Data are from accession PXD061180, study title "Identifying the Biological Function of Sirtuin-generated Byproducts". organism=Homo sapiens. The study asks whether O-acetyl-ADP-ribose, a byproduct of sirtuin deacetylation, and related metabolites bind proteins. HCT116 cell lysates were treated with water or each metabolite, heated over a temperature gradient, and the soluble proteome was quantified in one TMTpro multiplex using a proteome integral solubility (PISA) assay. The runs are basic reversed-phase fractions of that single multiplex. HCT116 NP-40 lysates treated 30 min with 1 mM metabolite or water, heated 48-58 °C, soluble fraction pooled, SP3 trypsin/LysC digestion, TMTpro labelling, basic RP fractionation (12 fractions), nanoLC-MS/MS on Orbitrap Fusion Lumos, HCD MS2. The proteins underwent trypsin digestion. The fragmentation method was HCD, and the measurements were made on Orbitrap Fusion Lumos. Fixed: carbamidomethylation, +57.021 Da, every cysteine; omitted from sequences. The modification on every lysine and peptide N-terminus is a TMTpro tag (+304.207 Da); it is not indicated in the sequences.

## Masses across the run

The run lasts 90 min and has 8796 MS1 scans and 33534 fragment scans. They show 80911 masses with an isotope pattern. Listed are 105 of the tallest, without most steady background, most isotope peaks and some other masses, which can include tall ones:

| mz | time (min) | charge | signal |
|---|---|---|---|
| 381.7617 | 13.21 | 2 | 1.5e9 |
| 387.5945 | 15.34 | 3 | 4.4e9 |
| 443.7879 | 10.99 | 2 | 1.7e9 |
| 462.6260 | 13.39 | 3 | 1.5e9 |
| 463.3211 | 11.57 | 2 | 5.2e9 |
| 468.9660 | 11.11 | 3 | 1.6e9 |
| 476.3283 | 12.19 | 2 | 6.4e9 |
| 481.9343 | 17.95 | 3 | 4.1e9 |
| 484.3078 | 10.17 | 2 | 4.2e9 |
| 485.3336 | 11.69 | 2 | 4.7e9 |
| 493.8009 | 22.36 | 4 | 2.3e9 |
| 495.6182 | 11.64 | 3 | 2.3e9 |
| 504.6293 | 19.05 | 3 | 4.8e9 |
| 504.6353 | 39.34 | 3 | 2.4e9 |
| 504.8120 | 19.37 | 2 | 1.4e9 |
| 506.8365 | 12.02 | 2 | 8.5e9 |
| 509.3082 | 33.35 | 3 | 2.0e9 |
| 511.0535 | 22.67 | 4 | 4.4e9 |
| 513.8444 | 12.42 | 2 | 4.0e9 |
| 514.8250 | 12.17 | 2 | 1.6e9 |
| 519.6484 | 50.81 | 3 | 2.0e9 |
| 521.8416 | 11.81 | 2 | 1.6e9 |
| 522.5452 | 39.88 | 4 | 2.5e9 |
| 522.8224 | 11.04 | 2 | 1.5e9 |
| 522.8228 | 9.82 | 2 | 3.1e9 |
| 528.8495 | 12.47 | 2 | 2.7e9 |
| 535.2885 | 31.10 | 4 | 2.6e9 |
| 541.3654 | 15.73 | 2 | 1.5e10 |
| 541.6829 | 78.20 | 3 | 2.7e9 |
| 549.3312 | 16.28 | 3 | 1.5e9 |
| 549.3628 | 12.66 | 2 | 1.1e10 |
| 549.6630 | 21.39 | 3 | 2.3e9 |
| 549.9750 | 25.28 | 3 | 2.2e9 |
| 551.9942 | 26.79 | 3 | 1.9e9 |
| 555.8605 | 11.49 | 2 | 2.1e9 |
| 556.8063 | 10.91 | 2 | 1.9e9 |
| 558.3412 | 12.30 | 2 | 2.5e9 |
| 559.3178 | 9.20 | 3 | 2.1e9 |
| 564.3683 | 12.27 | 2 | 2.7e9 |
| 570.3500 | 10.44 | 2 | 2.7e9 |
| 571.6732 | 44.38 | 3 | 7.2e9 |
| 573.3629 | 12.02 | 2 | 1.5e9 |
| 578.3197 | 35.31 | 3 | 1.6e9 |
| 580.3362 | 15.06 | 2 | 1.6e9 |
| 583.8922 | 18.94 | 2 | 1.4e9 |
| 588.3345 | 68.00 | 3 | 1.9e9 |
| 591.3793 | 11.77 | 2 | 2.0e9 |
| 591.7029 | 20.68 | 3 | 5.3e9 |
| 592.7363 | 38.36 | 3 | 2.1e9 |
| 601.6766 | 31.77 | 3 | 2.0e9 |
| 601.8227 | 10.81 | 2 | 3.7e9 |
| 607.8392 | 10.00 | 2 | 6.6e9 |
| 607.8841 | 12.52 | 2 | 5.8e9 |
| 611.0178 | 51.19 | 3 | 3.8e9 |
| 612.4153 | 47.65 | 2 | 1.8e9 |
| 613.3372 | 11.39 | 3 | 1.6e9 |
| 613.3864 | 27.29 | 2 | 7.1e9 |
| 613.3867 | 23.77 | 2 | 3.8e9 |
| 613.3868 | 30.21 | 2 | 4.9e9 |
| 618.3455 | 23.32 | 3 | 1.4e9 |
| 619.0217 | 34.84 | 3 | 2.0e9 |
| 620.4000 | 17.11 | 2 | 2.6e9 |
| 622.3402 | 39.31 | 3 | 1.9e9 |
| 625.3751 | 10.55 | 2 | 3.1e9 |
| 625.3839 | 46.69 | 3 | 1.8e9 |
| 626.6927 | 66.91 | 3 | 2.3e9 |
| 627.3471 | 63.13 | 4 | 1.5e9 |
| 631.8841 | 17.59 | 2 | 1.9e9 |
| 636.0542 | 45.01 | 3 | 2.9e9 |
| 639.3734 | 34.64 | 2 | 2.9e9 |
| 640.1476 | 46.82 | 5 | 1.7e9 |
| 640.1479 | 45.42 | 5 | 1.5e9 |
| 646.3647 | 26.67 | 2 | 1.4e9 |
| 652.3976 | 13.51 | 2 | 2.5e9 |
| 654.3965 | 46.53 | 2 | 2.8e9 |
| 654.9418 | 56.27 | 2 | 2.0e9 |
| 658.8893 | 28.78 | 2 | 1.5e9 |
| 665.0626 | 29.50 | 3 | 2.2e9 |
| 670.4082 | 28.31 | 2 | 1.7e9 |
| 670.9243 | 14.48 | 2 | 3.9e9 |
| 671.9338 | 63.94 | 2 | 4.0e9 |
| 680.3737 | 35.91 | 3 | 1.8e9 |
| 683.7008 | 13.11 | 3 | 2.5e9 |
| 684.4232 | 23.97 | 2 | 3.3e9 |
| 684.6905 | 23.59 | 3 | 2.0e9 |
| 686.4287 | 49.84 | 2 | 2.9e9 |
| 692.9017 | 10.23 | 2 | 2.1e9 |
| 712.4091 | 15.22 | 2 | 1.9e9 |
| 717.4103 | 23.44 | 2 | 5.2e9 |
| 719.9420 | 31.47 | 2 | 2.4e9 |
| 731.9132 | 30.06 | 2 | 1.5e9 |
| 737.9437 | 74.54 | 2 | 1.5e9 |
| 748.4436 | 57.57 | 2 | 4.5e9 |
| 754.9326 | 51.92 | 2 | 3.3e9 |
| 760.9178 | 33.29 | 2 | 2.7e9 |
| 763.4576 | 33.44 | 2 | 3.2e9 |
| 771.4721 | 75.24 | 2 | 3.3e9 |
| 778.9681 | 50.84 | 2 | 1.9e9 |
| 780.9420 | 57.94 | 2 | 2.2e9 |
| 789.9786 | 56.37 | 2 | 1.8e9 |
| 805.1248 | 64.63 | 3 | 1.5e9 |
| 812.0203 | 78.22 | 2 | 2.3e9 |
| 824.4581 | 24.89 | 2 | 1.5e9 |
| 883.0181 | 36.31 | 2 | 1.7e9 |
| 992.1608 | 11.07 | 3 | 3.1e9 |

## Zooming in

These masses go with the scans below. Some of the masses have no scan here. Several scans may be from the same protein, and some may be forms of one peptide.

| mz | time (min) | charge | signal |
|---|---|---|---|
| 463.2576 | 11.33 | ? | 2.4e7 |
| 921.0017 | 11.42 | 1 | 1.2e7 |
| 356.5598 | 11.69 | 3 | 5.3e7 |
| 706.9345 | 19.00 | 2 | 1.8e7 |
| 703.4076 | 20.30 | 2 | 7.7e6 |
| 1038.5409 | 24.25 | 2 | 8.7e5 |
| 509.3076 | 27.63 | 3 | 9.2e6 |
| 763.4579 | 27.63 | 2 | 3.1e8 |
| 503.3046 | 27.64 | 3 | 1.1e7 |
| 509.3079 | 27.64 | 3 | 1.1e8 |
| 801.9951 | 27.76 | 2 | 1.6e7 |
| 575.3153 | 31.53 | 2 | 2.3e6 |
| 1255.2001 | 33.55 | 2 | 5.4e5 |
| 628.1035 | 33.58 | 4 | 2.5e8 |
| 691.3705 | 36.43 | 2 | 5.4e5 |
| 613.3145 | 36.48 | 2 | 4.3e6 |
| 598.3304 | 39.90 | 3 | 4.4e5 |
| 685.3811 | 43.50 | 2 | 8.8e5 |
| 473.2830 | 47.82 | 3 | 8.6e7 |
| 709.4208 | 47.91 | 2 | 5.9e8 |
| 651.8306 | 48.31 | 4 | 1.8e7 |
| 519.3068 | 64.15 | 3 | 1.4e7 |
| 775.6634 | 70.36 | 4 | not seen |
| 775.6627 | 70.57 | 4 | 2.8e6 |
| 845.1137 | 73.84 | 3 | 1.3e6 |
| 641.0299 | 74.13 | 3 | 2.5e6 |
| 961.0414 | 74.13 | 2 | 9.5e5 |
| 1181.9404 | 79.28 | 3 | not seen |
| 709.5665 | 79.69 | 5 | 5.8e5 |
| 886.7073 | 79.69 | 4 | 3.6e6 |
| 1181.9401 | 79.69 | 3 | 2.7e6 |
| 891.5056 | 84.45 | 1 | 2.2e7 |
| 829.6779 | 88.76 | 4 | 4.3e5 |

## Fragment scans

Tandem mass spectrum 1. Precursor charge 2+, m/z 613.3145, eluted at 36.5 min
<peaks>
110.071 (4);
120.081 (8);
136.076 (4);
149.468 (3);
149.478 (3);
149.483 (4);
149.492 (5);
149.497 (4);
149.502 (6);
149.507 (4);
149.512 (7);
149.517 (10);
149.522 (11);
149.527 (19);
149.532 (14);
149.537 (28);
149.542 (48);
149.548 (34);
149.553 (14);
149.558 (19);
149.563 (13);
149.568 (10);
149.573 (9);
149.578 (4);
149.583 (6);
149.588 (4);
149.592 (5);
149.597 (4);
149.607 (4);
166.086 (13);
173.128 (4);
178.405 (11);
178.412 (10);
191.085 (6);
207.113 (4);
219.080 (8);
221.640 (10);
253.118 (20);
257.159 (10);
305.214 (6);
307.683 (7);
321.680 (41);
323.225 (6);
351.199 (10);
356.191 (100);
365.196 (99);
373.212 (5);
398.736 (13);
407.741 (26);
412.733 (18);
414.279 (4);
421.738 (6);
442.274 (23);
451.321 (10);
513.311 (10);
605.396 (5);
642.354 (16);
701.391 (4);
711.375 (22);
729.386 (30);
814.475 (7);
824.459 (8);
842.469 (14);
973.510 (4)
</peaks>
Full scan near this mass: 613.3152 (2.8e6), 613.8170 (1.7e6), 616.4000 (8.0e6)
Ion assignments: 166.086 [y1 +F]; 253.118 [y2 +S]; 442.274 [b1 +H]; 513.311 [b2 +A]; 642.354 [b3 +E]; 729.386 [b4 +S]; 365.196 [b4++]; 842.469 [b5 +I]; 421.738 [b5++]; 973.510 [b6 +M]; 711.375 [b4-H2O]; 356.191 [b4-H2O++]; 824.459 [b5-H2O]; 412.733 [b5-H2O++]; 414.279 [a1]; 701.391 [a4]; 814.475 [a5]; 191.085 [int. MS-CO]; 219.080 [int. MS]; 110.071 [H immonium]; 120.081 [F immonium]; 305.214 [intact tag]
Likeliest peptide: HAESIMSF
Conf.: high, 99%
Could also be: -
From: Cdc42 effector protein 4 (CDC42EP4, Q9H3Q1)

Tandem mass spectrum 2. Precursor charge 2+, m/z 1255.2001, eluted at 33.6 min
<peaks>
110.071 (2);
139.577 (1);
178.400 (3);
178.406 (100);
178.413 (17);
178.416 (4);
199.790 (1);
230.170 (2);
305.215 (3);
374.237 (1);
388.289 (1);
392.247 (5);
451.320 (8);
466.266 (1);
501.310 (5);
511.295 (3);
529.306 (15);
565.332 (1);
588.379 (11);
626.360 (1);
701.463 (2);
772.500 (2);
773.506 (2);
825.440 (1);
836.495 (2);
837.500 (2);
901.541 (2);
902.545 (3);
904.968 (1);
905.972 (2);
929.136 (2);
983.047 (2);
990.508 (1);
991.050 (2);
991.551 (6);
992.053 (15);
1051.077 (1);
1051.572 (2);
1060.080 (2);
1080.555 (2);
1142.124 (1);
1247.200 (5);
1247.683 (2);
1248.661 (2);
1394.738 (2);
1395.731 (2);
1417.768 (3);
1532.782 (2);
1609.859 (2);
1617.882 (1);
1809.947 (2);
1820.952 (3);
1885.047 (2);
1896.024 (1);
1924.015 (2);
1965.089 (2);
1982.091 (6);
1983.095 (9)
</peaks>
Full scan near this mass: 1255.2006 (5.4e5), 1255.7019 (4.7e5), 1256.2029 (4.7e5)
Ion assignments: 451.320 [y1 +K]; 588.379 [y2 +H]; 701.463 [y3 +I]; 772.500 [y4 +A]; 901.541 [y5 +E]; 991.050 [y16++]; 392.247 [b1 +S]; 529.306 [b2 +H]; 626.360 [b3 +P]; 836.495 [b5 +PI]; 904.968 [b15++]; 511.295 [b2-H2O]; 501.310 [a2]; 466.266 [int. PPIGT]; 565.332 [int. PPIGTV]; 110.071 [H immonium]; 305.215 [intact tag]; 837.500 [b5 iso1]
Likeliest peptide: SHPPIGTVGLTEDEAIHK
Conf.: high, 99%
Could also be: -
From: Glutathione reductase, mitochondrial (GSR, P00390)

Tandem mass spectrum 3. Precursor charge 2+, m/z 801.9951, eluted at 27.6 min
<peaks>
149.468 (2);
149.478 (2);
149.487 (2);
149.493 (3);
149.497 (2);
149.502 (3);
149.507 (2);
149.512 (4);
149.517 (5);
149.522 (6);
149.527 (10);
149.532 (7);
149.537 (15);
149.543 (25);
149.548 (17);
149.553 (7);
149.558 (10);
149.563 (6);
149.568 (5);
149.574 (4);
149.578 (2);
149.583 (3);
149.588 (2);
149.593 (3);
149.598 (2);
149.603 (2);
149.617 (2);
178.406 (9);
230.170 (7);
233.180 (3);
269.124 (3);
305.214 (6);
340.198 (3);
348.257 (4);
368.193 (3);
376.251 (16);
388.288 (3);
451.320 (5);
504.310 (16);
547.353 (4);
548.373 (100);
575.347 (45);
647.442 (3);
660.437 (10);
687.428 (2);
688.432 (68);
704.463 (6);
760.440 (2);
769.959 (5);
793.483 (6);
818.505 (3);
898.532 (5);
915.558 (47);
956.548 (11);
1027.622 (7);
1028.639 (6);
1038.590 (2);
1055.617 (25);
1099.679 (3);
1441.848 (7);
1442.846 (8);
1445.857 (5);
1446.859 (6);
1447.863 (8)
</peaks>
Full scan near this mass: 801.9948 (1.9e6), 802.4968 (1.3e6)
Ion assignments: 451.320 [y1 +K]; 548.373 [y2 +P]; 647.442 [y3 +V]; 704.463 [y4 +G]; 818.505 [y5 +N]; 915.558 [y6 +P]; 1028.639 [y7 +L]; 1099.679 [y8 +A]; 376.251 [b1 +A]; 504.310 [b2 +Q]; 575.347 [b3 +A]; 688.432 [b4 +L]; 956.548 [b7 +PNG]; 1055.617 [b8 +V]; 898.532 [y6-NH3]; 1038.590 [b8-NH3]; 348.257 [a1]; 547.353 [a3]; 660.437 [a4]; 1027.622 [a8]; 793.483 [parent-NH3++]; 269.124 [int. PNG]; 368.193 [int. PNGV]; 305.214 [intact tag]
Likeliest peptide: AQALPNGVPK
Conf.: high, 99%
Could also be: -
From: (E3-independent) E2 ubiquitin-conjugating enzyme (UBE2O, Q9C0C9)

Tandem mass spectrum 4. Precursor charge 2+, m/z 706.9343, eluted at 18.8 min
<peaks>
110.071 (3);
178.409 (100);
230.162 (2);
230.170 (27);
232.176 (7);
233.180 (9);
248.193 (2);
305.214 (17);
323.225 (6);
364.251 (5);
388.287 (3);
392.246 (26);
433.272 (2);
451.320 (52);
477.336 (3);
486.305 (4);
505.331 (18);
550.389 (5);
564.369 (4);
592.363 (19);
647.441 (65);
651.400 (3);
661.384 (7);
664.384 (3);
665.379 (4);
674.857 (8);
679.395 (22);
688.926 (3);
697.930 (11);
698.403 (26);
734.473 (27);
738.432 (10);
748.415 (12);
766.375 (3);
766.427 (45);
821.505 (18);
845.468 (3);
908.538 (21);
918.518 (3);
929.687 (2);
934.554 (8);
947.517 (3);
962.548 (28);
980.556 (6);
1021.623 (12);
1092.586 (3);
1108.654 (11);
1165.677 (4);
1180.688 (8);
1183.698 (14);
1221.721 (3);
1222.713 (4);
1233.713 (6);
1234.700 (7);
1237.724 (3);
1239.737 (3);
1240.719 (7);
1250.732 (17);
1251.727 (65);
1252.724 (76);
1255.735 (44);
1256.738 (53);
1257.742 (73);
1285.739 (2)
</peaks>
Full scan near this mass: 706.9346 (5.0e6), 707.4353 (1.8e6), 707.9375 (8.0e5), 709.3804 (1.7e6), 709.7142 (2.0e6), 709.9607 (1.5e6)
Ion assignments: 451.320 [y1 +K]; 550.389 [y2 +V]; 647.441 [y3 +P]; 734.473 [y4 +S]; 821.505 [y5 +S]; 908.538 [y6 +S]; 1021.623 [y7 +L]; 392.246 [b1 +S]; 505.331 [b2 +L]; 592.363 [b3 +S]; 679.395 [b4 +S]; 766.427 [b5 +S]; 962.548 [b7 +PV]; 661.384 [b4-H2O]; 748.415 [b5-H2O]; 845.468 [b6-H2O]; 364.251 [a1]; 477.336 [a2]; 564.369 [a3]; 651.400 [a4]; 738.432 [a5]; 934.554 [a7]; 697.930 [parent-H2O++]; 305.214 [intact tag]
Likeliest peptide: SLSSSPVK
Conf.: high, 99%
Could also be: -
From: Cdc42 effector protein 4 (CDC42EP4, Q9H3Q1)

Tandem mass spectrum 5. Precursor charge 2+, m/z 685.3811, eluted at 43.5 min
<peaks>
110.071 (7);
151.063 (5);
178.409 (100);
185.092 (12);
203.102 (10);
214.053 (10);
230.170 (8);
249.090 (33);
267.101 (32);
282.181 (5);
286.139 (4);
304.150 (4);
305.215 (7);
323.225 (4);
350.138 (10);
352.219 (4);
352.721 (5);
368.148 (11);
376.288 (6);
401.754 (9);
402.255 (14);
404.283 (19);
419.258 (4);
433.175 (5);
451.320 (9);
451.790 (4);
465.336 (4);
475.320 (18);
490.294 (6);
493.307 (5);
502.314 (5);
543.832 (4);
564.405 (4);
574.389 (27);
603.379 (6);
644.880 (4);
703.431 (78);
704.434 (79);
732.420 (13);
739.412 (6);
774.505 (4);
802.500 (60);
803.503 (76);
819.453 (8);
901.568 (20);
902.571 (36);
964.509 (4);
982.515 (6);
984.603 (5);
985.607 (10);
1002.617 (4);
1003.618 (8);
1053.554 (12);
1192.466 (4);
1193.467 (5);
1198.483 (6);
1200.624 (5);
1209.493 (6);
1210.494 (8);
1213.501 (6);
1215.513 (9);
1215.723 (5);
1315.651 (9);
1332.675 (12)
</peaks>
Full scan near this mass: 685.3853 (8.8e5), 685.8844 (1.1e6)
Ion assignments: 267.101 [y2 +M(+15.99)T]; 368.148 [y3 +T]; 404.283 [b1 +V]; 475.320 [b2 +A]; 574.389 [b3 +V]; 703.431 [b4 +E]; 802.500 [b5 +V]; 901.568 [b6 +V]; 1002.617 [b7 +T]; 203.102 [y2-CH4SO]; 249.090 [y2-H2O]; 304.150 [y3-CH4SO]; 350.138 [y3-H2O]; 984.603 [b7-H2O]; 376.288 [a1]; 774.505 [a5]; 305.215 [intact tag]
Likeliest peptide: VAVEVVTTM(+15.99)T
Conf.: high, 99%
Could also be: -
From: (E3-independent) E2 ubiquitin-conjugating enzyme (UBE2O, Q9C0C9)

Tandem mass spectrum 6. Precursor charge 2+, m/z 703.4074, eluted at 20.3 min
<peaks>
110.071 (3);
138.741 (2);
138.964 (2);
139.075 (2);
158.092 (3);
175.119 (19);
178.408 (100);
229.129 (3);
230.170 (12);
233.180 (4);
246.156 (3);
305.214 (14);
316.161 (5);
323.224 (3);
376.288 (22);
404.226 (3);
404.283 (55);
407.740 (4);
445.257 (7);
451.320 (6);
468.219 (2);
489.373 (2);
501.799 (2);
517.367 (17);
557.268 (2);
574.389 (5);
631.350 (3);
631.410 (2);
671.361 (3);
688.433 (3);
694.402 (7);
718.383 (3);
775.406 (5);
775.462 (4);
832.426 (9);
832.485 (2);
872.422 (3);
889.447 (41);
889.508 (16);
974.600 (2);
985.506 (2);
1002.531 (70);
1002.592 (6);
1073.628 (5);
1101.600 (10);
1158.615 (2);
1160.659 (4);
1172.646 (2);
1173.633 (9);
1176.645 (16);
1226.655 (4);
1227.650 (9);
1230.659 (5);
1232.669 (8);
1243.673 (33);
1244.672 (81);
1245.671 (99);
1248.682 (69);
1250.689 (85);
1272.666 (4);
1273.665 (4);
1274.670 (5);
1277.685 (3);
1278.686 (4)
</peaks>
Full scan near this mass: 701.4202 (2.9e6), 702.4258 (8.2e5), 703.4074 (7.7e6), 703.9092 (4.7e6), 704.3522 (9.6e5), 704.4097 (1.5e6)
Ion assignments: 175.119 [y1 +R]; 246.156 [y2 +A]; 404.226 [y4 +AS]; 631.350 [y7 +GGL]; 718.383 [y8 +S]; 775.406 [y9 +G]; 832.426 [y10 +G]; 889.447 [y11 +G]; 1002.531 [y12 +I]; 404.283 [b1 +V]; 517.367 [b2 +I]; 574.389 [b3 +G]; 631.410 [b4 +G]; 688.433 [b5 +G]; 775.462 [b6 +S]; 832.485 [b7 +G]; 889.508 [b8 +G]; 1002.592 [b9 +L]; 1073.628 [b10 +A]; 1160.659 [b11 +S]; 158.092 [y1-NH3]; 229.129 [y2-NH3]; 316.161 [y3-NH3]; 872.422 [y11-NH3]; 985.506 [y12-NH3]; 376.288 [a1]; 489.373 [a2]; 974.600 [a9]; 694.402 [parent-H2O++]; 305.214 [intact tag]
Likeliest peptide: VIGGGSGGLASAR
Conf.: high, 99%
Could also be: -
From: Glutathione reductase, mitochondrial (GSR, P00390)

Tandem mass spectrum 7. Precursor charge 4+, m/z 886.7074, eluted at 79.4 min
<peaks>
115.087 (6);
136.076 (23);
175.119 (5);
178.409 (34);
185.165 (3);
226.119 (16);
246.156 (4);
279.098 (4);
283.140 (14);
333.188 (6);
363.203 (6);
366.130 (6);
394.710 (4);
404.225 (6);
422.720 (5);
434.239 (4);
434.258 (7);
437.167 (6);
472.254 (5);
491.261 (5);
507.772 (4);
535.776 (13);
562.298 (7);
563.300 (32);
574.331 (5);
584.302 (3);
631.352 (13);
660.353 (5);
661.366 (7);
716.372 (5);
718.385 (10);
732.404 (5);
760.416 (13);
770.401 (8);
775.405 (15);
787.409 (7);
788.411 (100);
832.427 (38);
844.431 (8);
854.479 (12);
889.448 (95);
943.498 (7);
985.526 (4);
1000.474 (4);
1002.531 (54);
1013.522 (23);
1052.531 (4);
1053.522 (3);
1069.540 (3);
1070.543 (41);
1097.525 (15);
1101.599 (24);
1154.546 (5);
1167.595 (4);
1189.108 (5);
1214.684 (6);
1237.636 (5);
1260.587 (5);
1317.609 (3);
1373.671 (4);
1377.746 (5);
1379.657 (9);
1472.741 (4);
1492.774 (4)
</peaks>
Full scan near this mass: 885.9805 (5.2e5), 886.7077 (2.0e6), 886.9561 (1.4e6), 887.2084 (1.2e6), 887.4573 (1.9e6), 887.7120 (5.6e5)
Relative to scan 6, this peptide measures about 2138.00 Da heavier. Shared peaks include that scan's y2, y4, y7, y8, y9, y10, y11 and y12.
Ion assignments: 175.119 [y1 +R]; 246.156 [y2 +A]; 333.188 [y3 +S]; 404.225 [y4 +A]; 574.331 [y6 +GL]; 631.352 [y7 +G]; 718.385 [y8 +S]; 775.405 [y9 +G]; 832.427 [y10 +G]; 889.448 [y11 +G]; 1002.531 [y12 +I]; 1101.599 [y13 +V]; 1214.684 [y14 +L]; 1377.746 [y15 +Y]; 1492.774 [y16 +D]; 1189.108 [y26++]; 1237.636 [y27++ +P]; 434.258 [b1 +Q(+0.98)]; 563.300 [b2 +E]; 660.353 [b3 +P]; 788.411 [b4 +Q]; 1013.522 [b6 +PQ]; 1070.543 [b7 +G]; 1167.595 [b8 +P]; 770.401 [b4-H2O]; 1052.531 [b7-H2O]; 1053.522 [b7-NH3]; 760.416 [a4]; 985.526 [a6]; 226.119 [int. PQ]; 279.098 [int. YD]; 283.140 [int. PQG]; 363.203 [int. PPPA]; 366.130 [int. SYD]; 434.239 [int. PPPAA]; 437.167 [int. ASYD]; 491.261 [int. PPPAAG]; 136.076 [Y immonium]
Likeliest peptide: Q(+0.98)EPQPQGPPPAAGAVASYDYLVIGGGSGGLASAR
Conf.: high, 99%
Could also be: -
From: Glutathione reductase, mitochondrial (GSR, P00390)

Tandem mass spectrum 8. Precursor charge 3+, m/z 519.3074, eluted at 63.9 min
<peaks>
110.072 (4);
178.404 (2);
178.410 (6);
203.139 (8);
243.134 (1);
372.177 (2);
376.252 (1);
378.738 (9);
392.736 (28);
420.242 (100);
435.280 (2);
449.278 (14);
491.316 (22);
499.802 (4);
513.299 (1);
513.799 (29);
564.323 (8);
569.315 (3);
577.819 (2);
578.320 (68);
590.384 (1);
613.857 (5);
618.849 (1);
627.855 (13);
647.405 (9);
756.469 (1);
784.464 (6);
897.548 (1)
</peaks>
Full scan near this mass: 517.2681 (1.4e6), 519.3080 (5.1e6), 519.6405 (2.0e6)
Ion assignments: 203.139 [y2 +LA]; 376.252 [b1 +A]; 590.384 [b3 +LT]; 647.405 [b4 +G]; 784.464 [b5 +H]; 392.736 [b5++]; 897.548 [b6 +L]; 449.278 [b6++]; 513.799 [b7++ +E]; 578.320 [b8++ +E]; 627.855 [b9++ +V]; 569.315 [b8-H2O++]; 618.849 [b9-H2O++]; 756.469 [a5]; 513.299 [parent-H2O+++]; 243.134 [int. LE]; 372.177 [int. LEE]; 110.072 [H immonium]
Likeliest peptide: ALTGHLEEVVLA
Conf.: high, 99%
Could also be: -
From: Annexin A1 (ANXA1, P04083)

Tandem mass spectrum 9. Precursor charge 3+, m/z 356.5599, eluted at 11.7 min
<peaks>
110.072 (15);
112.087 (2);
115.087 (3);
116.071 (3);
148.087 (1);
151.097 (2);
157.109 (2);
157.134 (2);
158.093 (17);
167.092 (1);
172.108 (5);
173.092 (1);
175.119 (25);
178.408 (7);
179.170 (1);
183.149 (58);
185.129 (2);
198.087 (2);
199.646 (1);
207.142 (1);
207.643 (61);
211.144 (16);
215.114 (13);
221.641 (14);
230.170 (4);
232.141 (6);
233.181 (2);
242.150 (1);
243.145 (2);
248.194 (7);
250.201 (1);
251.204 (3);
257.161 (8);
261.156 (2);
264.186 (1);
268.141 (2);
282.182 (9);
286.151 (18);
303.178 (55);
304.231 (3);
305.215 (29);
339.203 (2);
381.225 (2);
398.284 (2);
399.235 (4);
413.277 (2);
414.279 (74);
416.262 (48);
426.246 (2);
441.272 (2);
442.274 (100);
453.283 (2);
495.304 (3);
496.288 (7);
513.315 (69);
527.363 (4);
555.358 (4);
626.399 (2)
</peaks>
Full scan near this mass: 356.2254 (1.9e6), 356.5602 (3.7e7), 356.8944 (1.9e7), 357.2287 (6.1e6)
Ion assignments: 175.119 [y1 +R]; 232.141 [y2 +G]; 303.178 [y3 +A]; 416.262 [y4 +I]; 513.315 [y5 +P]; 257.161 [y5++]; 626.399 [y6 +I]; 442.274 [b1 +H]; 221.641 [b1++]; 555.358 [b2 +I]; 157.109 [y1-H2O]; 158.093 [y1-NH3]; 215.114 [y2-NH3]; 286.151 [y3-NH3]; 399.235 [y4-NH3]; 496.288 [y5-NH3]; 414.279 [a1]; 527.363 [a2]; 157.134 [int. IA-CO]; 183.149 [int. IP-CO]; 185.129 [int. IA]; 211.144 [int. IP]; 242.150 [int. IAG]; 282.182 [int. PIA]; 339.203 [int. PIAG]; 110.072 [H immonium]; 112.087 [R-NH3 immonium]; 305.215 [intact tag]
Likeliest peptide: HIPIAGR
Conf.: low, 50%
Could also be: HLPLAGR (low, 50%)
Leucine and isoleucine cannot be told apart here.
From: Actin-related protein 3 (ACTR3, P61158) (or a close relative)

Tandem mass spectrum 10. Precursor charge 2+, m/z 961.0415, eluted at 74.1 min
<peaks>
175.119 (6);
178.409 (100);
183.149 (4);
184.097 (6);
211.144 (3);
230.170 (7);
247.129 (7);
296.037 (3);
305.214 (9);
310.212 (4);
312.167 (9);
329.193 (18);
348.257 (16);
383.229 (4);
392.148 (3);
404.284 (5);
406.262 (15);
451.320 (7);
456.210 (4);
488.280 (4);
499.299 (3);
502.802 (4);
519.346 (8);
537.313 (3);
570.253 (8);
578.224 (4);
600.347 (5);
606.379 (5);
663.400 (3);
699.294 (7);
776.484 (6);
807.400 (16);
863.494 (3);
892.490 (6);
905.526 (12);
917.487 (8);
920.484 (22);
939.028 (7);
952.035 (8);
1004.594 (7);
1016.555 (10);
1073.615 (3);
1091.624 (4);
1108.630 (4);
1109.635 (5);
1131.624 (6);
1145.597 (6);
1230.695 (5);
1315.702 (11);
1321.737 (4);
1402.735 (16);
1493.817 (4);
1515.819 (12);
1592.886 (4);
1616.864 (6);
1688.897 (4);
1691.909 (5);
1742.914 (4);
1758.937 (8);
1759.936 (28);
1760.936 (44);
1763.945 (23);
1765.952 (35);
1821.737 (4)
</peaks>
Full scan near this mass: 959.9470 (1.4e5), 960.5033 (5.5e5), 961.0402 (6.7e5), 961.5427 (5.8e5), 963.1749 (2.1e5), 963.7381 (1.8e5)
Ion assignments: 175.119 [y1 +R]; 329.193 [y3 +PG]; 499.299 [y5 +AV]; 600.347 [y6 +T]; 917.487 [y9 +SMV]; 1016.555 [y10 +V]; 1145.597 [y11 +E]; 1315.702 [y13 +GL]; 1402.735 [y14 +S]; 1515.819 [y15 +L]; 406.262 [b1 +T]; 519.346 [b2 +L]; 606.379 [b3 +S]; 663.400 [b4 +G]; 776.484 [b5 +L]; 905.526 [b6 +E]; 1004.594 [b7 +V]; 1091.624 [b8 +S]; 1321.737 [b10 +MV]; 1493.817 [b12 +TA]; 1592.886 [b13 +V]; 312.167 [y3-NH3]; 1073.615 [b8-H2O]; 952.035 [parent-H2O++]; 305.214 [intact tag]
Likeliest peptide: TLSGLEVSMVTAVPGR
Conf.: high, 99%
Could also be: -
From: Glutathione reductase, mitochondrial (GSR, P00390)

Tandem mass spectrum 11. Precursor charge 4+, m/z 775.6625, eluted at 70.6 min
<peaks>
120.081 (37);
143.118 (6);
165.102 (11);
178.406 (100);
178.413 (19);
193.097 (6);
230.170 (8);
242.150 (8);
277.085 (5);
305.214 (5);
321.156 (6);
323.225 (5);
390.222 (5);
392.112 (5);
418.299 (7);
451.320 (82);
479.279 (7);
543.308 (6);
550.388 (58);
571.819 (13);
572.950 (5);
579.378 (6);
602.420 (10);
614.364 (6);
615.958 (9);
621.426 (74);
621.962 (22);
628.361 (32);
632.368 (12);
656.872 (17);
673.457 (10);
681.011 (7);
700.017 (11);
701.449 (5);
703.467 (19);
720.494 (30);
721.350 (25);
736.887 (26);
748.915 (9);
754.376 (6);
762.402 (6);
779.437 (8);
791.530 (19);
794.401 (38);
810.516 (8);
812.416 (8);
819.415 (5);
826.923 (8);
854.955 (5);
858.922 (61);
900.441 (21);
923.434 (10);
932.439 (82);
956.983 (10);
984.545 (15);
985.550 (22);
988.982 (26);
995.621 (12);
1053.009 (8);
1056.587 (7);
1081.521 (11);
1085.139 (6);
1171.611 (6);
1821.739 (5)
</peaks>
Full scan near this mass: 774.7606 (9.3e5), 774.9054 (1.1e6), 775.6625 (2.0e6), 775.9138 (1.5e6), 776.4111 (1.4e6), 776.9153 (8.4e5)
Ion assignments: 451.320 [y1 +K]; 550.388 [y2 +V]; 621.426 [y3 +A]; 720.494 [y4 +V]; 791.530 [y5 +A]; 995.621 [y7 +GF]; 673.457 [b4]; 810.516 [b5 +H]; 479.279 [b6++ +M(+15.99)]; 543.308 [b7++ +Q]; 571.819 [b8++ +G]; 628.361 [b9++ +L]; 656.872 [b10++ +G]; 736.887 [b11++ +C]; 794.401 [b12++ +D]; 858.922 [b13++ +E]; 932.439 [b14++ +M(+15.99)]; 988.982 [b15++ +L]; 1053.009 [b16++ +Q]; 1081.521 [b17++ +G]; 703.467 [y4-NH3]; 923.434 [b14-H2O++]; 242.150 [int. LQ]; 277.085 [int. EM(+15.99)]; 392.112 [int. DEM(+15.99)]; 120.081 [F immonium]; 305.214 [intact tag]
Likeliest peptide: VVGIHM(+15.99)QGLGCDEM(+15.99)LQGFAVAVK
Conf.: high, 99%
Could also be: -
From: Glutathione reductase, mitochondrial (GSR, P00390)

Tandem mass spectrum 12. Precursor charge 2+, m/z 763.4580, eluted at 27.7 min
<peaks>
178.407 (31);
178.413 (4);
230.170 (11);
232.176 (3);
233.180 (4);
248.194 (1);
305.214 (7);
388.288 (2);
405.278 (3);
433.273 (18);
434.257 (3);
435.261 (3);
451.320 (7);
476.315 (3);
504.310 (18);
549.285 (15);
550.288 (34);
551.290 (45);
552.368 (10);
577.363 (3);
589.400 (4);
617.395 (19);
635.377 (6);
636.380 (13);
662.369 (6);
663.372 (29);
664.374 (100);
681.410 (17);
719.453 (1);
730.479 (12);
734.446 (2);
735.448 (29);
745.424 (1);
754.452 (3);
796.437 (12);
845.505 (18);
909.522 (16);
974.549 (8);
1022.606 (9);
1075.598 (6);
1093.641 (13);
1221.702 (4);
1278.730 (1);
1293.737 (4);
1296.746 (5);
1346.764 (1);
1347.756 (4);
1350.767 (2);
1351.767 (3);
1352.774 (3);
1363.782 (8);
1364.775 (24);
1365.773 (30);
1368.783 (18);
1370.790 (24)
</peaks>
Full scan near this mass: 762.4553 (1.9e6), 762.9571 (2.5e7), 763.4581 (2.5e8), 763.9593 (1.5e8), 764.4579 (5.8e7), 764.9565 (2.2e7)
Ion assignments: 451.320 [y1 +K]; 552.368 [y2 +T]; 681.410 [y3 +E]; 796.437 [y4 +D]; 909.522 [y5 +L]; 1022.606 [y6 +I]; 1093.641 [y7 +A]; 433.273 [b1 +Q]; 504.310 [b2 +A]; 617.395 [b3 +I]; 730.479 [b4 +L]; 845.505 [b5 +D]; 974.549 [b6 +E]; 1075.598 [b7 +T]; 405.278 [a1]; 476.315 [a2]; 589.400 [a3]; 754.452 [parent-H2O++]; 305.214 [intact tag]
Likeliest peptide: QAILDETK
Conf.: high, 99%
Could also be: -
From: Annexin A1 (ANXA1, P04083)

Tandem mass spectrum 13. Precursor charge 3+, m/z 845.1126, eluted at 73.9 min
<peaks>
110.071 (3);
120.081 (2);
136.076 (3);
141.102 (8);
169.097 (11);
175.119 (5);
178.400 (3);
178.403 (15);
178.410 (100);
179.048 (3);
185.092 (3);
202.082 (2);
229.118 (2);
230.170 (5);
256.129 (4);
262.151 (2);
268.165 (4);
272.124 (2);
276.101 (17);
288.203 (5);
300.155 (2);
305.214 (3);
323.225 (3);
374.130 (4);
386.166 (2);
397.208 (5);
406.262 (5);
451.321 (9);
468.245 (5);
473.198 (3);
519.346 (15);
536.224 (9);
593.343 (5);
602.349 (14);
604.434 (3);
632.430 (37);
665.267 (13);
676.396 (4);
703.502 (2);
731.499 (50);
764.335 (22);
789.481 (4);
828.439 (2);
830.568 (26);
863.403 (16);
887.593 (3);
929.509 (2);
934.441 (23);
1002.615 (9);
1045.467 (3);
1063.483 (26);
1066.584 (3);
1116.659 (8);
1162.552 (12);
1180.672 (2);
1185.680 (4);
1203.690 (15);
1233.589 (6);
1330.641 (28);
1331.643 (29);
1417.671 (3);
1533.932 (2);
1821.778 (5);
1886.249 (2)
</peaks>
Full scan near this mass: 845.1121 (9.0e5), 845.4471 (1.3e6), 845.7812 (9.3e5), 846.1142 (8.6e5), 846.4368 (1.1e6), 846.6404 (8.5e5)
Ion assignments: 175.119 [y1 +R]; 262.151 [y2 +S]; 536.224 [y4 +CN]; 665.267 [y5 +E]; 764.335 [y6 +V]; 863.403 [y7 +V]; 934.441 [y8 +A]; 1063.483 [y9 +E]; 1162.552 [y10 +V]; 1233.589 [y11 +A]; 1330.641 [y12 +P]; 1417.671 [y13 +S]; 406.262 [b1 +T]; 519.346 [b2 +L]; 632.430 [b3 +L]; 731.499 [b4 +V]; 830.568 [b5 +V]; 887.593 [b6 +G]; 1002.615 [b7 +D]; 1116.659 [b8 +N]; 1203.690 [b9 +S]; 1045.467 [y9-H2O]; 1185.680 [b9-H2O]; 604.434 [a3]; 703.502 [a4]; 141.102 [int. PA-CO]; 169.097 [int. PA]; 185.092 [int. SP]; 202.082 [int. NS]; 229.118 [int. VE]; 256.129 [int. SPA]; 268.165 [int. PAV]; 272.124 [int. VGD]; 300.155 [int. AVE]; 374.130 [int. GDNS]; 386.166 [int. VGDN]; 397.208 [int. PAVE]; 468.245 [int. PAVEA]; 305.214 [intact tag]; 1331.643 [y12 iso1]
Likeliest peptide: TLLVVGDNSPAVEAVVECNSR
Conf.: high, 99%
Could also be: -
From: Protein NDRG3 (NDRG3, Q9UGV2)

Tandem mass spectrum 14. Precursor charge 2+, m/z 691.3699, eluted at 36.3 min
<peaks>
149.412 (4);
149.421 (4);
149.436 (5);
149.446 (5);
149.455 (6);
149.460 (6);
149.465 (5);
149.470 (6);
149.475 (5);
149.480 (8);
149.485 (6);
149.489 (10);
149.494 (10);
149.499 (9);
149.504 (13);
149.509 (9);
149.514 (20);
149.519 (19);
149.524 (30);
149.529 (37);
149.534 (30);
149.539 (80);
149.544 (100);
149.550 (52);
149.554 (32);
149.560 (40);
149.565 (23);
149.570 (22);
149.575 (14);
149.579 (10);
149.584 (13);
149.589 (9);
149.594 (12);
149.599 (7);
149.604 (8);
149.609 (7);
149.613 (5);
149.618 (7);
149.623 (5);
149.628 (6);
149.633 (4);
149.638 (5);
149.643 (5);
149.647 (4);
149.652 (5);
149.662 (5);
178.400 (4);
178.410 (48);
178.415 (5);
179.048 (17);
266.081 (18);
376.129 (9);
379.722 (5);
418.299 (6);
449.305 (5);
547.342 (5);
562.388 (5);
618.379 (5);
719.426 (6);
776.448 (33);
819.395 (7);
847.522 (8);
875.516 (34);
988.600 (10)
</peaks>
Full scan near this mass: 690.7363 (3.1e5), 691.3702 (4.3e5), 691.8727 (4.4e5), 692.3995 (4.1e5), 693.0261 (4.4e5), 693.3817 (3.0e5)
Ion assignments: 179.048 [y1 +C]; 266.081 [y2 +S]; 418.299 [b1 +I]; 547.342 [b2 +E]; 618.379 [b3 +A]; 719.426 [b4 +T]; 776.448 [b5 +G]; 875.516 [b6 +V]; 988.600 [b7 +I]; 376.129 [y3-H2O]; 847.522 [a6]
Likeliest peptide: IEATGVIQSC
Conf.: high, 99%
Could also be: -
From: Pericentriolar material 1 protein (PCM1, Q15154)

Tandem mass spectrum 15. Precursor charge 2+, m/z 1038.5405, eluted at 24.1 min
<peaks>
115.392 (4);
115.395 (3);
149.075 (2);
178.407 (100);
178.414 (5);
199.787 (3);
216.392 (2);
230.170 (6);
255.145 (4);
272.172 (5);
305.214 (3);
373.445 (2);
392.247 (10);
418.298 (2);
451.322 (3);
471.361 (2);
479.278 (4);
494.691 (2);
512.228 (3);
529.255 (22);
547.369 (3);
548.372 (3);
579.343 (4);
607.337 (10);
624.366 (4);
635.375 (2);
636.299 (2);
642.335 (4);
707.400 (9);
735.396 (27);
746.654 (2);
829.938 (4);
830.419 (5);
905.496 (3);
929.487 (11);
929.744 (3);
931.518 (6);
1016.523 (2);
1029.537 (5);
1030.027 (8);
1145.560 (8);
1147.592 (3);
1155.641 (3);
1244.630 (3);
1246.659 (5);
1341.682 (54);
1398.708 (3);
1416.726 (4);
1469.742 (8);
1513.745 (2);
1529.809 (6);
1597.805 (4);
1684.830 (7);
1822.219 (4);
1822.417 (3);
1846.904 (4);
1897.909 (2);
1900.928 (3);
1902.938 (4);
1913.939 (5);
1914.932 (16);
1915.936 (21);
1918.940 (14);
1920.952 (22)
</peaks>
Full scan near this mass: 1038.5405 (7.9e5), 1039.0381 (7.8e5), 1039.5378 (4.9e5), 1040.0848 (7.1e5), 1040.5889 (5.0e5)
Ion assignments: 272.172 [y2 +PR]; 529.255 [y4 +PC]; 642.335 [y5 +I]; 830.419 [y7 +ST]; 929.487 [y8 +V]; 1145.560 [y10 +SE]; 1244.630 [y11 +V]; 1341.682 [y12 +P]; 1469.742 [y13 +Q]; 1597.805 [y14 +Q]; 1684.830 [y15 +S]; 392.247 [b1 +S]; 479.278 [b2 +S]; 607.337 [b3 +Q]; 735.396 [b4 +Q]; 931.518 [b6 +PV]; 1147.592 [b8 +SE]; 1246.659 [b9 +V]; 255.145 [y2-NH3]; 512.228 [y4-NH3]; 1416.726 [b11-H2O]; 1529.809 [b12-H2O]; 579.343 [a3]; 707.400 [a4]; 1029.537 [parent-H2O++]; 1030.027 [parent-NH3++]; 305.214 [intact tag]
Likeliest peptide: SSQQPVSEVSTIPCPR
Conf.: high, 99%
Could also be: -
From: Pericentriolar material 1 protein (PCM1, Q15154)

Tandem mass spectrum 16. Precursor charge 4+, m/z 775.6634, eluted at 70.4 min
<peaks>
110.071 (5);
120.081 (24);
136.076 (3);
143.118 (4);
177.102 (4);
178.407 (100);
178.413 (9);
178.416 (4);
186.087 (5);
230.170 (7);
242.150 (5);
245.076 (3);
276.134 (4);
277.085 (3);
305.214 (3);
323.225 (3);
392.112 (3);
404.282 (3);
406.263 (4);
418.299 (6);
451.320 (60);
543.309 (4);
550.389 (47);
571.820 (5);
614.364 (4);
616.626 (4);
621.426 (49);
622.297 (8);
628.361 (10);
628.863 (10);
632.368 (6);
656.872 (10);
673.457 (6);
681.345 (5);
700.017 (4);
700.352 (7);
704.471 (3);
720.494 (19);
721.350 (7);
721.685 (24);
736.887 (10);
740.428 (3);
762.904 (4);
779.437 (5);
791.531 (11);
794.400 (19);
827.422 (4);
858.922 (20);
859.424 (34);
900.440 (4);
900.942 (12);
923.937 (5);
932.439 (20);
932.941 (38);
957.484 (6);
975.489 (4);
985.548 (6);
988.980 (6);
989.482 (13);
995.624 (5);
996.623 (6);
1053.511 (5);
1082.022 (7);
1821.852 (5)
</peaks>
Same precursor as scan 11 and at about the same time. Recurring here: scan 11's b14++, b15++, y1, y2, y3, y4, y5 and y7.
Ion assignments: 451.320 [y1 +K]; 550.389 [y2 +V]; 621.426 [y3 +A]; 720.494 [y4 +V]; 791.531 [y5 +A]; 995.624 [y7 +GF]; 404.282 [b1 +V]; 673.457 [b4 +VGI]; 543.309 [b7++ +HM(+15.99)Q]; 571.820 [b8++ +G]; 628.361 [b9++ +L]; 656.872 [b10++ +G]; 736.887 [b11++ +C]; 794.400 [b12++ +D]; 858.922 [b13++ +E]; 932.439 [b14++ +M(+15.99)]; 988.980 [b15++ +L]; 186.087 [int. QG]; 242.150 [int. LQ]; 245.076 [int. DE]; 276.134 [int. GFA]; 277.085 [int. EM(+15.99)]; 392.112 [int. DEM(+15.99)]; 110.071 [H immonium]; 120.081 [F immonium]; 305.214 [intact tag]; 628.863 [b9++ iso1]; 859.424 [b13++ iso1]; 932.941 [b14++ iso1]; 989.482 [b15++ iso1]; 996.623 [y7 iso1]
Likeliest peptide: VVGIHM(+15.99)QGLGCDEM(+15.99)LQGFAVAVK
Conf.: high, 99%
Could also be: -
From: Glutathione reductase, mitochondrial (GSR, P00390)

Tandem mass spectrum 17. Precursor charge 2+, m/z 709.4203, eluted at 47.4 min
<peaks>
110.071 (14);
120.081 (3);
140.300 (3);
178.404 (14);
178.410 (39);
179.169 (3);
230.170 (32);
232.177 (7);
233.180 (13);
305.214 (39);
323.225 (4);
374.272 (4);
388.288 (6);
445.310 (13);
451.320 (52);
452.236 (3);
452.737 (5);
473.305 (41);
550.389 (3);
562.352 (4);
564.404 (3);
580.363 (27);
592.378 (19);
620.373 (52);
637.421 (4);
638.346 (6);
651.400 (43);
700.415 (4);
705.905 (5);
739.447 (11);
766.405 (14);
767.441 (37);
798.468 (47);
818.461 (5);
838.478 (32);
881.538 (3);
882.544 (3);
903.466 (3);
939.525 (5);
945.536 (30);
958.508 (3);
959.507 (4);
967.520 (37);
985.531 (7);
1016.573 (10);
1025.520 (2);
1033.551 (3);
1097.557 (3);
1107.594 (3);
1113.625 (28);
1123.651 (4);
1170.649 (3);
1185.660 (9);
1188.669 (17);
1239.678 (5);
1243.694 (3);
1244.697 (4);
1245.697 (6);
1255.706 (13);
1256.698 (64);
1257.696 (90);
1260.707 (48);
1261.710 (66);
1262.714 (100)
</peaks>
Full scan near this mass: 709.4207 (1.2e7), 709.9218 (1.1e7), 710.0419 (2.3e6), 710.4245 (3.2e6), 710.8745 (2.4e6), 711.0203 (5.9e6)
Ion assignments: 451.320 [y1 +K]; 580.363 [y2 +E]; 651.400 [y3 +A]; 798.468 [y4 +F]; 945.536 [y5 +F]; 1016.573 [y6 +A]; 473.305 [b2 +PA]; 620.373 [b3 +F]; 767.441 [b4 +F]; 838.478 [b5 +A]; 967.520 [b6 +E]; 562.352 [y2-H2O]; 374.272 [a1]; 445.310 [a2]; 592.378 [a3]; 739.447 [a4]; 939.525 [a6]; 700.415 [parent-H2O++]; 120.081 [F immonium]; 305.214 [intact tag]
Likeliest peptide: PAFFAEK
Conf.: high, 99%
Could also be: -
From: Annexin A1 (ANXA1, P04083)

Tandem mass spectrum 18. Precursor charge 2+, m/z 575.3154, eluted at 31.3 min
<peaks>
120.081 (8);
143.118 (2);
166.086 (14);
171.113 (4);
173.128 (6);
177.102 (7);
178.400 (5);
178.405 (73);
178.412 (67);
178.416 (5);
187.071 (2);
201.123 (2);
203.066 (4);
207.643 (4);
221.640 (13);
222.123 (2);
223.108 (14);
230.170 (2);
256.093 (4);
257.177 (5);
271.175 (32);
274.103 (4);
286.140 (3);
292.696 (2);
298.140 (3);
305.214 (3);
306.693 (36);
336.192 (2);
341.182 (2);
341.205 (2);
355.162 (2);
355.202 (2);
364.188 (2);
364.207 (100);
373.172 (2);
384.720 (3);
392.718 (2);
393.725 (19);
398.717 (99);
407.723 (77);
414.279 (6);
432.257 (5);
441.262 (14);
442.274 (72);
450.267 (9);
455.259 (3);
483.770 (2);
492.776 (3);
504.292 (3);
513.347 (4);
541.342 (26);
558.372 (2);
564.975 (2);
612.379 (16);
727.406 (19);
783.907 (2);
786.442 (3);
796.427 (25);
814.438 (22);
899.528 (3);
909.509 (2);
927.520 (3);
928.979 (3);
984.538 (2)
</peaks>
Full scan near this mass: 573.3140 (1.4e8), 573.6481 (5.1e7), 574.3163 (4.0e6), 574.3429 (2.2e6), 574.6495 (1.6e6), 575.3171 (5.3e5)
Ion assignments: 166.086 [y1 +F]; 223.108 [y2 +G]; 336.192 [y3 +I]; 442.274 [b1 +H]; 541.342 [b2 +V]; 612.379 [b3 +A]; 727.406 [b4 +D]; 364.207 [b4++]; 814.438 [b5 +S]; 407.723 [b5++]; 927.520 [b6 +I]; 984.538 [b7 +G]; 492.776 [b7++]; 355.202 [b4-H2O++]; 796.427 [b5-H2O]; 398.717 [b5-H2O++]; 909.509 [b6-H2O]; 455.259 [b6-H2O++]; 483.770 [b7-H2O++]; 414.279 [a1]; 513.347 [a2]; 786.442 [a5]; 899.528 [a6]; 143.118 [int. VA-CO]; 171.113 [int. VA]; 173.128 [int. SI-CO]; 187.071 [int. AD]; 201.123 [int. SI]; 203.066 [int. DS]; 256.093 [int. ADS-H2O]; 274.103 [int. ADS]; 286.140 [int. VAD]; 373.172 [int. VADS]; 120.081 [F immonium]; 305.214 [intact tag]
Likeliest peptide: HVADSIGF
Conf.: high, 99%
Could also be: -
From: Integrin alpha-5 (ITGA5, P08648)

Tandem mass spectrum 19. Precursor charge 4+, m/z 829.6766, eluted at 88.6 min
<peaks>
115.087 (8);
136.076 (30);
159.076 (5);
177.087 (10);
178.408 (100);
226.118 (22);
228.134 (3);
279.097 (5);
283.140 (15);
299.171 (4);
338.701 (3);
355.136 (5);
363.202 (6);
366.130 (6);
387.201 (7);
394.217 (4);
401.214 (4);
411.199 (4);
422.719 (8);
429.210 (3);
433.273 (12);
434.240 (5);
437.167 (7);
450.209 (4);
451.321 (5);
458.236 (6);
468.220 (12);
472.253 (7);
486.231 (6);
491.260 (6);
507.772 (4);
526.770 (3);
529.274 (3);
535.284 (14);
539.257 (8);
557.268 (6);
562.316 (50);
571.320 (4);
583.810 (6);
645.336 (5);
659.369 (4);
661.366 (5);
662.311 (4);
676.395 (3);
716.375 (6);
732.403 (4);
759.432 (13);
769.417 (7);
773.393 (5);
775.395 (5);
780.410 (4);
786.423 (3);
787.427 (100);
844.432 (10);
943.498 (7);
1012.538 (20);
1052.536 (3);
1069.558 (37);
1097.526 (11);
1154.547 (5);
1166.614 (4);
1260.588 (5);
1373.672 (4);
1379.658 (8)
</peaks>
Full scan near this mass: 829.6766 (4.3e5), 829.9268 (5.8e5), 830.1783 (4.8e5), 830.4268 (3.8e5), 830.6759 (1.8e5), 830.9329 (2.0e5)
Ion assignments: 177.087 [y2 +AS]; 662.311 [y9]; 775.395 [y10 +I]; 433.273 [b1 +Q]; 562.316 [b2 +E]; 659.369 [b3 +P]; 787.427 [b4 +Q]; 1012.538 [b6 +PQ]; 1069.558 [b7 +G]; 1166.614 [b8 +P]; 159.076 [y2-H2O]; 769.417 [b4-H2O]; 1052.536 [b7-NH3]; 759.432 [a4]; 226.118 [int. PQ]; 228.134 [int. GAV]; 279.097 [int. YD]; 283.140 [int. PQG]; 299.171 [int. AGAV]; 363.202 [int. PPPA]; 366.130 [int. SYD]; 411.199 [int. QPQG]; 434.240 [int. PPPAA]; 437.167 [int. ASYD]; 491.260 [int. PPPAAG]; 136.076 [Y immonium]
Likeliest peptide: QEPQPQGPPPAAGAVASYDYLVIGGGSGGLAS
Conf.: fairly high, 90%
Could also be: -
From: Glutathione reductase, mitochondrial (GSR, P00390)

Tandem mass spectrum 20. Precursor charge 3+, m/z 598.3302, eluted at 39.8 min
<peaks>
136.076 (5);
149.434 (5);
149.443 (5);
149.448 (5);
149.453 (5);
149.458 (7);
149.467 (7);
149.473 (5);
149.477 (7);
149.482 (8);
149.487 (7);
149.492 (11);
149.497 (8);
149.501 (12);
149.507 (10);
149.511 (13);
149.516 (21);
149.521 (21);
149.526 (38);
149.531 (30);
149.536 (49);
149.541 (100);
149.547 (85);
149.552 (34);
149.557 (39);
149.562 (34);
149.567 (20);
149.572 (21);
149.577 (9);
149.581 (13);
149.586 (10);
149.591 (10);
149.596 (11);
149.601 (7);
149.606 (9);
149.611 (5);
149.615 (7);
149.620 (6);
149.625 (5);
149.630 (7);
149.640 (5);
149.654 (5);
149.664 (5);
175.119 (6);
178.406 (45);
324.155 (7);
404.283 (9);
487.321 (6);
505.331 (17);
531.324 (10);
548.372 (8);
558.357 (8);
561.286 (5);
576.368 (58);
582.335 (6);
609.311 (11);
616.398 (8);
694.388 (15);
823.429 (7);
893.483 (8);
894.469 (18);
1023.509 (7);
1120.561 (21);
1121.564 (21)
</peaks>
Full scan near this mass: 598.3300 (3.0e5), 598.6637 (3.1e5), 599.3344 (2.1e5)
Ion assignments: 175.119 [y1 +R]; 531.324 [y5]; 694.388 [y6 +Y]; 823.429 [y7 +E]; 894.469 [y8 +A]; 1023.509 [y9 +E]; 1120.561 [y10 +P]; 609.311 [y11++ +P]; 404.283 [b1 +V]; 505.331 [b2 +T]; 576.368 [b3 +A]; 487.321 [b2-H2O]; 558.357 [b3-H2O]; 548.372 [a3]; 324.155 [int. PPE]; 136.076 [Y immonium]; 1121.564 [y10 iso1]
Likeliest peptide: VTAPPEAEYSGLVR
Conf.: high, 99%
Could also be: -
From: Integrin alpha-5 (ITGA5, P08648)

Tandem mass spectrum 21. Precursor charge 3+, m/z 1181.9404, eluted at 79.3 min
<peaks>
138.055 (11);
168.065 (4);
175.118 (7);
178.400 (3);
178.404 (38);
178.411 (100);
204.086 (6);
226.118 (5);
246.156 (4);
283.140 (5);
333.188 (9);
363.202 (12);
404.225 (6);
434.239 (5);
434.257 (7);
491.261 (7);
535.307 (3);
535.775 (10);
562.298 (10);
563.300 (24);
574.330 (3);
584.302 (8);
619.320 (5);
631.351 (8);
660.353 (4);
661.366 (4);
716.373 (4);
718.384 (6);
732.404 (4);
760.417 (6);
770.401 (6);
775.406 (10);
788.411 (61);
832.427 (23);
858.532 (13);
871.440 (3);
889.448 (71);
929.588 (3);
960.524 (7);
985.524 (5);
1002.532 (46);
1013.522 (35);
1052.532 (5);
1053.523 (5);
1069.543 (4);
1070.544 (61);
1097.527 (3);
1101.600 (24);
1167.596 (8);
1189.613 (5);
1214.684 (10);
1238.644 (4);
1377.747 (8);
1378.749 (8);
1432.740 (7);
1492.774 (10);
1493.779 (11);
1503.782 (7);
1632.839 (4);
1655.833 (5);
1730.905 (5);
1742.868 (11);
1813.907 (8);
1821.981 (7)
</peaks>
Same neutral mass as scan 7, at another charge and at about the same time. Shared peaks include that scan's y9, y10, y11, y12, y13, y14, y15 and y16.
Ion assignments: 175.118 [y1 +R]; 246.156 [y2 +A]; 333.188 [y3 +S]; 404.225 [y4 +A]; 574.330 [y6 +GL]; 631.351 [y7 +G]; 718.384 [y8 +S]; 775.406 [y9 +G]; 832.427 [y10 +G]; 889.448 [y11 +G]; 1002.532 [y12 +I]; 1101.600 [y13 +V]; 1214.684 [y14 +L]; 1377.747 [y15 +Y]; 1492.774 [y16 +D]; 1655.833 [y17 +Y]; 1742.868 [y18 +S]; 1813.907 [y19 +A]; 434.257 [b1 +Q(+0.98)]; 563.300 [b2 +E]; 660.353 [b3 +P]; 788.411 [b4 +Q]; 1013.522 [b6 +PQ]; 1070.544 [b7 +G]; 1167.596 [b8 +P]; 1432.740 [b11 +PPA]; 1503.782 [b12 +A]; 1730.905 [b15 +GAV]; 871.440 [y11-H2O]; 770.401 [b4-H2O]; 1052.532 [b7-H2O]; 1053.523 [b7-NH3]; 535.307 [a2]; 760.417 [a4]; 985.524 [a6]; 226.118 [int. PQ]; 283.140 [int. PQG]; 363.202 [int. PPPA]; 434.239 [int. PPPAA]; 491.261 [int. PPPAAG]; 1378.749 [y15 iso1]; 1493.779 [y16 iso1]
Likeliest peptide: Q(+0.98)EPQPQGPPPAAGAVASYDYLVIGGGSGGLASAR
Conf.: high, 99%
Could also be: -
From: Glutathione reductase, mitochondrial (GSR, P00390)

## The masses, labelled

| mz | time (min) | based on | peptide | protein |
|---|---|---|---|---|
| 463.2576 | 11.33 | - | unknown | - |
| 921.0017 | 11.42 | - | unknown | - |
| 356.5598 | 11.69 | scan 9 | HIPIAGR (I or L uncertain) | ACTR3 (or a close relative) |
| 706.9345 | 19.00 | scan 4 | SLSSSPVK | CDC42EP4 |
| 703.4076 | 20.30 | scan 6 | VIGGGSGGLASAR | GSR |
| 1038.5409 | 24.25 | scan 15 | SSQQPVSEVSTIPCPR | PCM1 |
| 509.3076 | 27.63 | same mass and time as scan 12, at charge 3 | QAILDETK | ANXA1 |
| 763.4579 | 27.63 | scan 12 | QAILDETK | ANXA1 |
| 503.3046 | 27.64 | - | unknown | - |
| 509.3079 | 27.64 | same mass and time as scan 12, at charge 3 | QAILDETK | ANXA1 |
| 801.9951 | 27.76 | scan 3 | AQALPNGVPK | UBE2O |
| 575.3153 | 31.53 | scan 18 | HVADSIGF | ITGA5 |
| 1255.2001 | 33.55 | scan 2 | SHPPIGTVGLTEDEAIHK | GSR |
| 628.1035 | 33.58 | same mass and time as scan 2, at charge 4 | SHPPIGTVGLTEDEAIHK | GSR |
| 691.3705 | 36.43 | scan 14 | IEATGVIQSC | PCM1 |
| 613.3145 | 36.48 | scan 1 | HAESIMSF | CDC42EP4 |
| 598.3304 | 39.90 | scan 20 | VTAPPEAEYSGLVR | ITGA5 |
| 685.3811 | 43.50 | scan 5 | VAVEVVTTM(+15.99)T | UBE2O |
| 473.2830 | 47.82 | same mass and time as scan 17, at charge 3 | PAFFAEK | ANXA1 |
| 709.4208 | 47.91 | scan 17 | PAFFAEK | ANXA1 |
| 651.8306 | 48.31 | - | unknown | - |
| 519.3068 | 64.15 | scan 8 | ALTGHLEEVVLA | ANXA1 |
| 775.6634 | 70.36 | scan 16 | VVGIHM(+15.99)QGLGCDEM(+15.99)LQGFAVAVK | GSR |
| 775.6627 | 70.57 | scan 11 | VVGIHM(+15.99)QGLGCDEM(+15.99)LQGFAVAVK | GSR |
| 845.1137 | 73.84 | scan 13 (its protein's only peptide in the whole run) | TLLVVGDNSPAVEAVVECNSR | NDRG3 (rests on one peptide) |
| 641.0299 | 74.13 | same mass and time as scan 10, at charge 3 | TLSGLEVSMVTAVPGR | GSR |
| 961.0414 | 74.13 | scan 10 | TLSGLEVSMVTAVPGR | GSR |
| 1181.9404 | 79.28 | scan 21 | Q(+0.98)EPQPQGPPPAAGAVASYDYLVIGGGSGGLASAR | GSR |
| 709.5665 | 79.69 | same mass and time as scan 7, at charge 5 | Q(+0.98)EPQPQGPPPAAGAVASYDYLVIGGGSGGLASAR | GSR |
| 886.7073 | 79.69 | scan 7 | Q(+0.98)EPQPQGPPPAAGAVASYDYLVIGGGSGGLASAR | GSR |
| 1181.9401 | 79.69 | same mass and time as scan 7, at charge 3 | Q(+0.98)EPQPQGPPPAAGAVASYDYLVIGGGSGGLASAR | GSR |
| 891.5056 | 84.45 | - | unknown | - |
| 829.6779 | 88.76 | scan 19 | QEPQPQGPPPAAGAVASYDYLVIGGGSGGLAS | GSR |

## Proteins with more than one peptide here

- Scans 1 and 4: 2 peptides of Cdc42 effector protein 4 (CDC42EP4, Q9H3Q1). These scans cover residues 138-145 and 202-209 of its 356 residues.
- Scans 2, 6, 7, 10, 11, 16, 19 and 21: 6 peptides of Glutathione reductase, mitochondrial (GSR, P00390). These scans cover residues 48-81, 301-316, 417-434 and 474-496 of its 522 residues.
- Scans 3 and 5: 2 peptides of (E3-independent) E2 ubiquitin-conjugating enzyme (UBE2O, Q9C0C9). These scans cover residues 544-553 and 1155-1164 of its 1292 residues.
- Scans 8, 12 and 17: 3 peptides of Annexin A1 (ANXA1, P04083). These scans cover residues 99-110, 275-281 and 325-332 of its 346 residues.
- Scans 14 and 15: 2 peptides of Pericentriolar material 1 protein (PCM1, Q15154). These scans cover residues 1572-1587 and 1708-1717 of its 2024 residues.
- Scans 18 and 20: 2 peptides of Integrin alpha-5 (ITGA5, P08648). These scans cover residues 535-542 and 695-708 of its 1049 residues.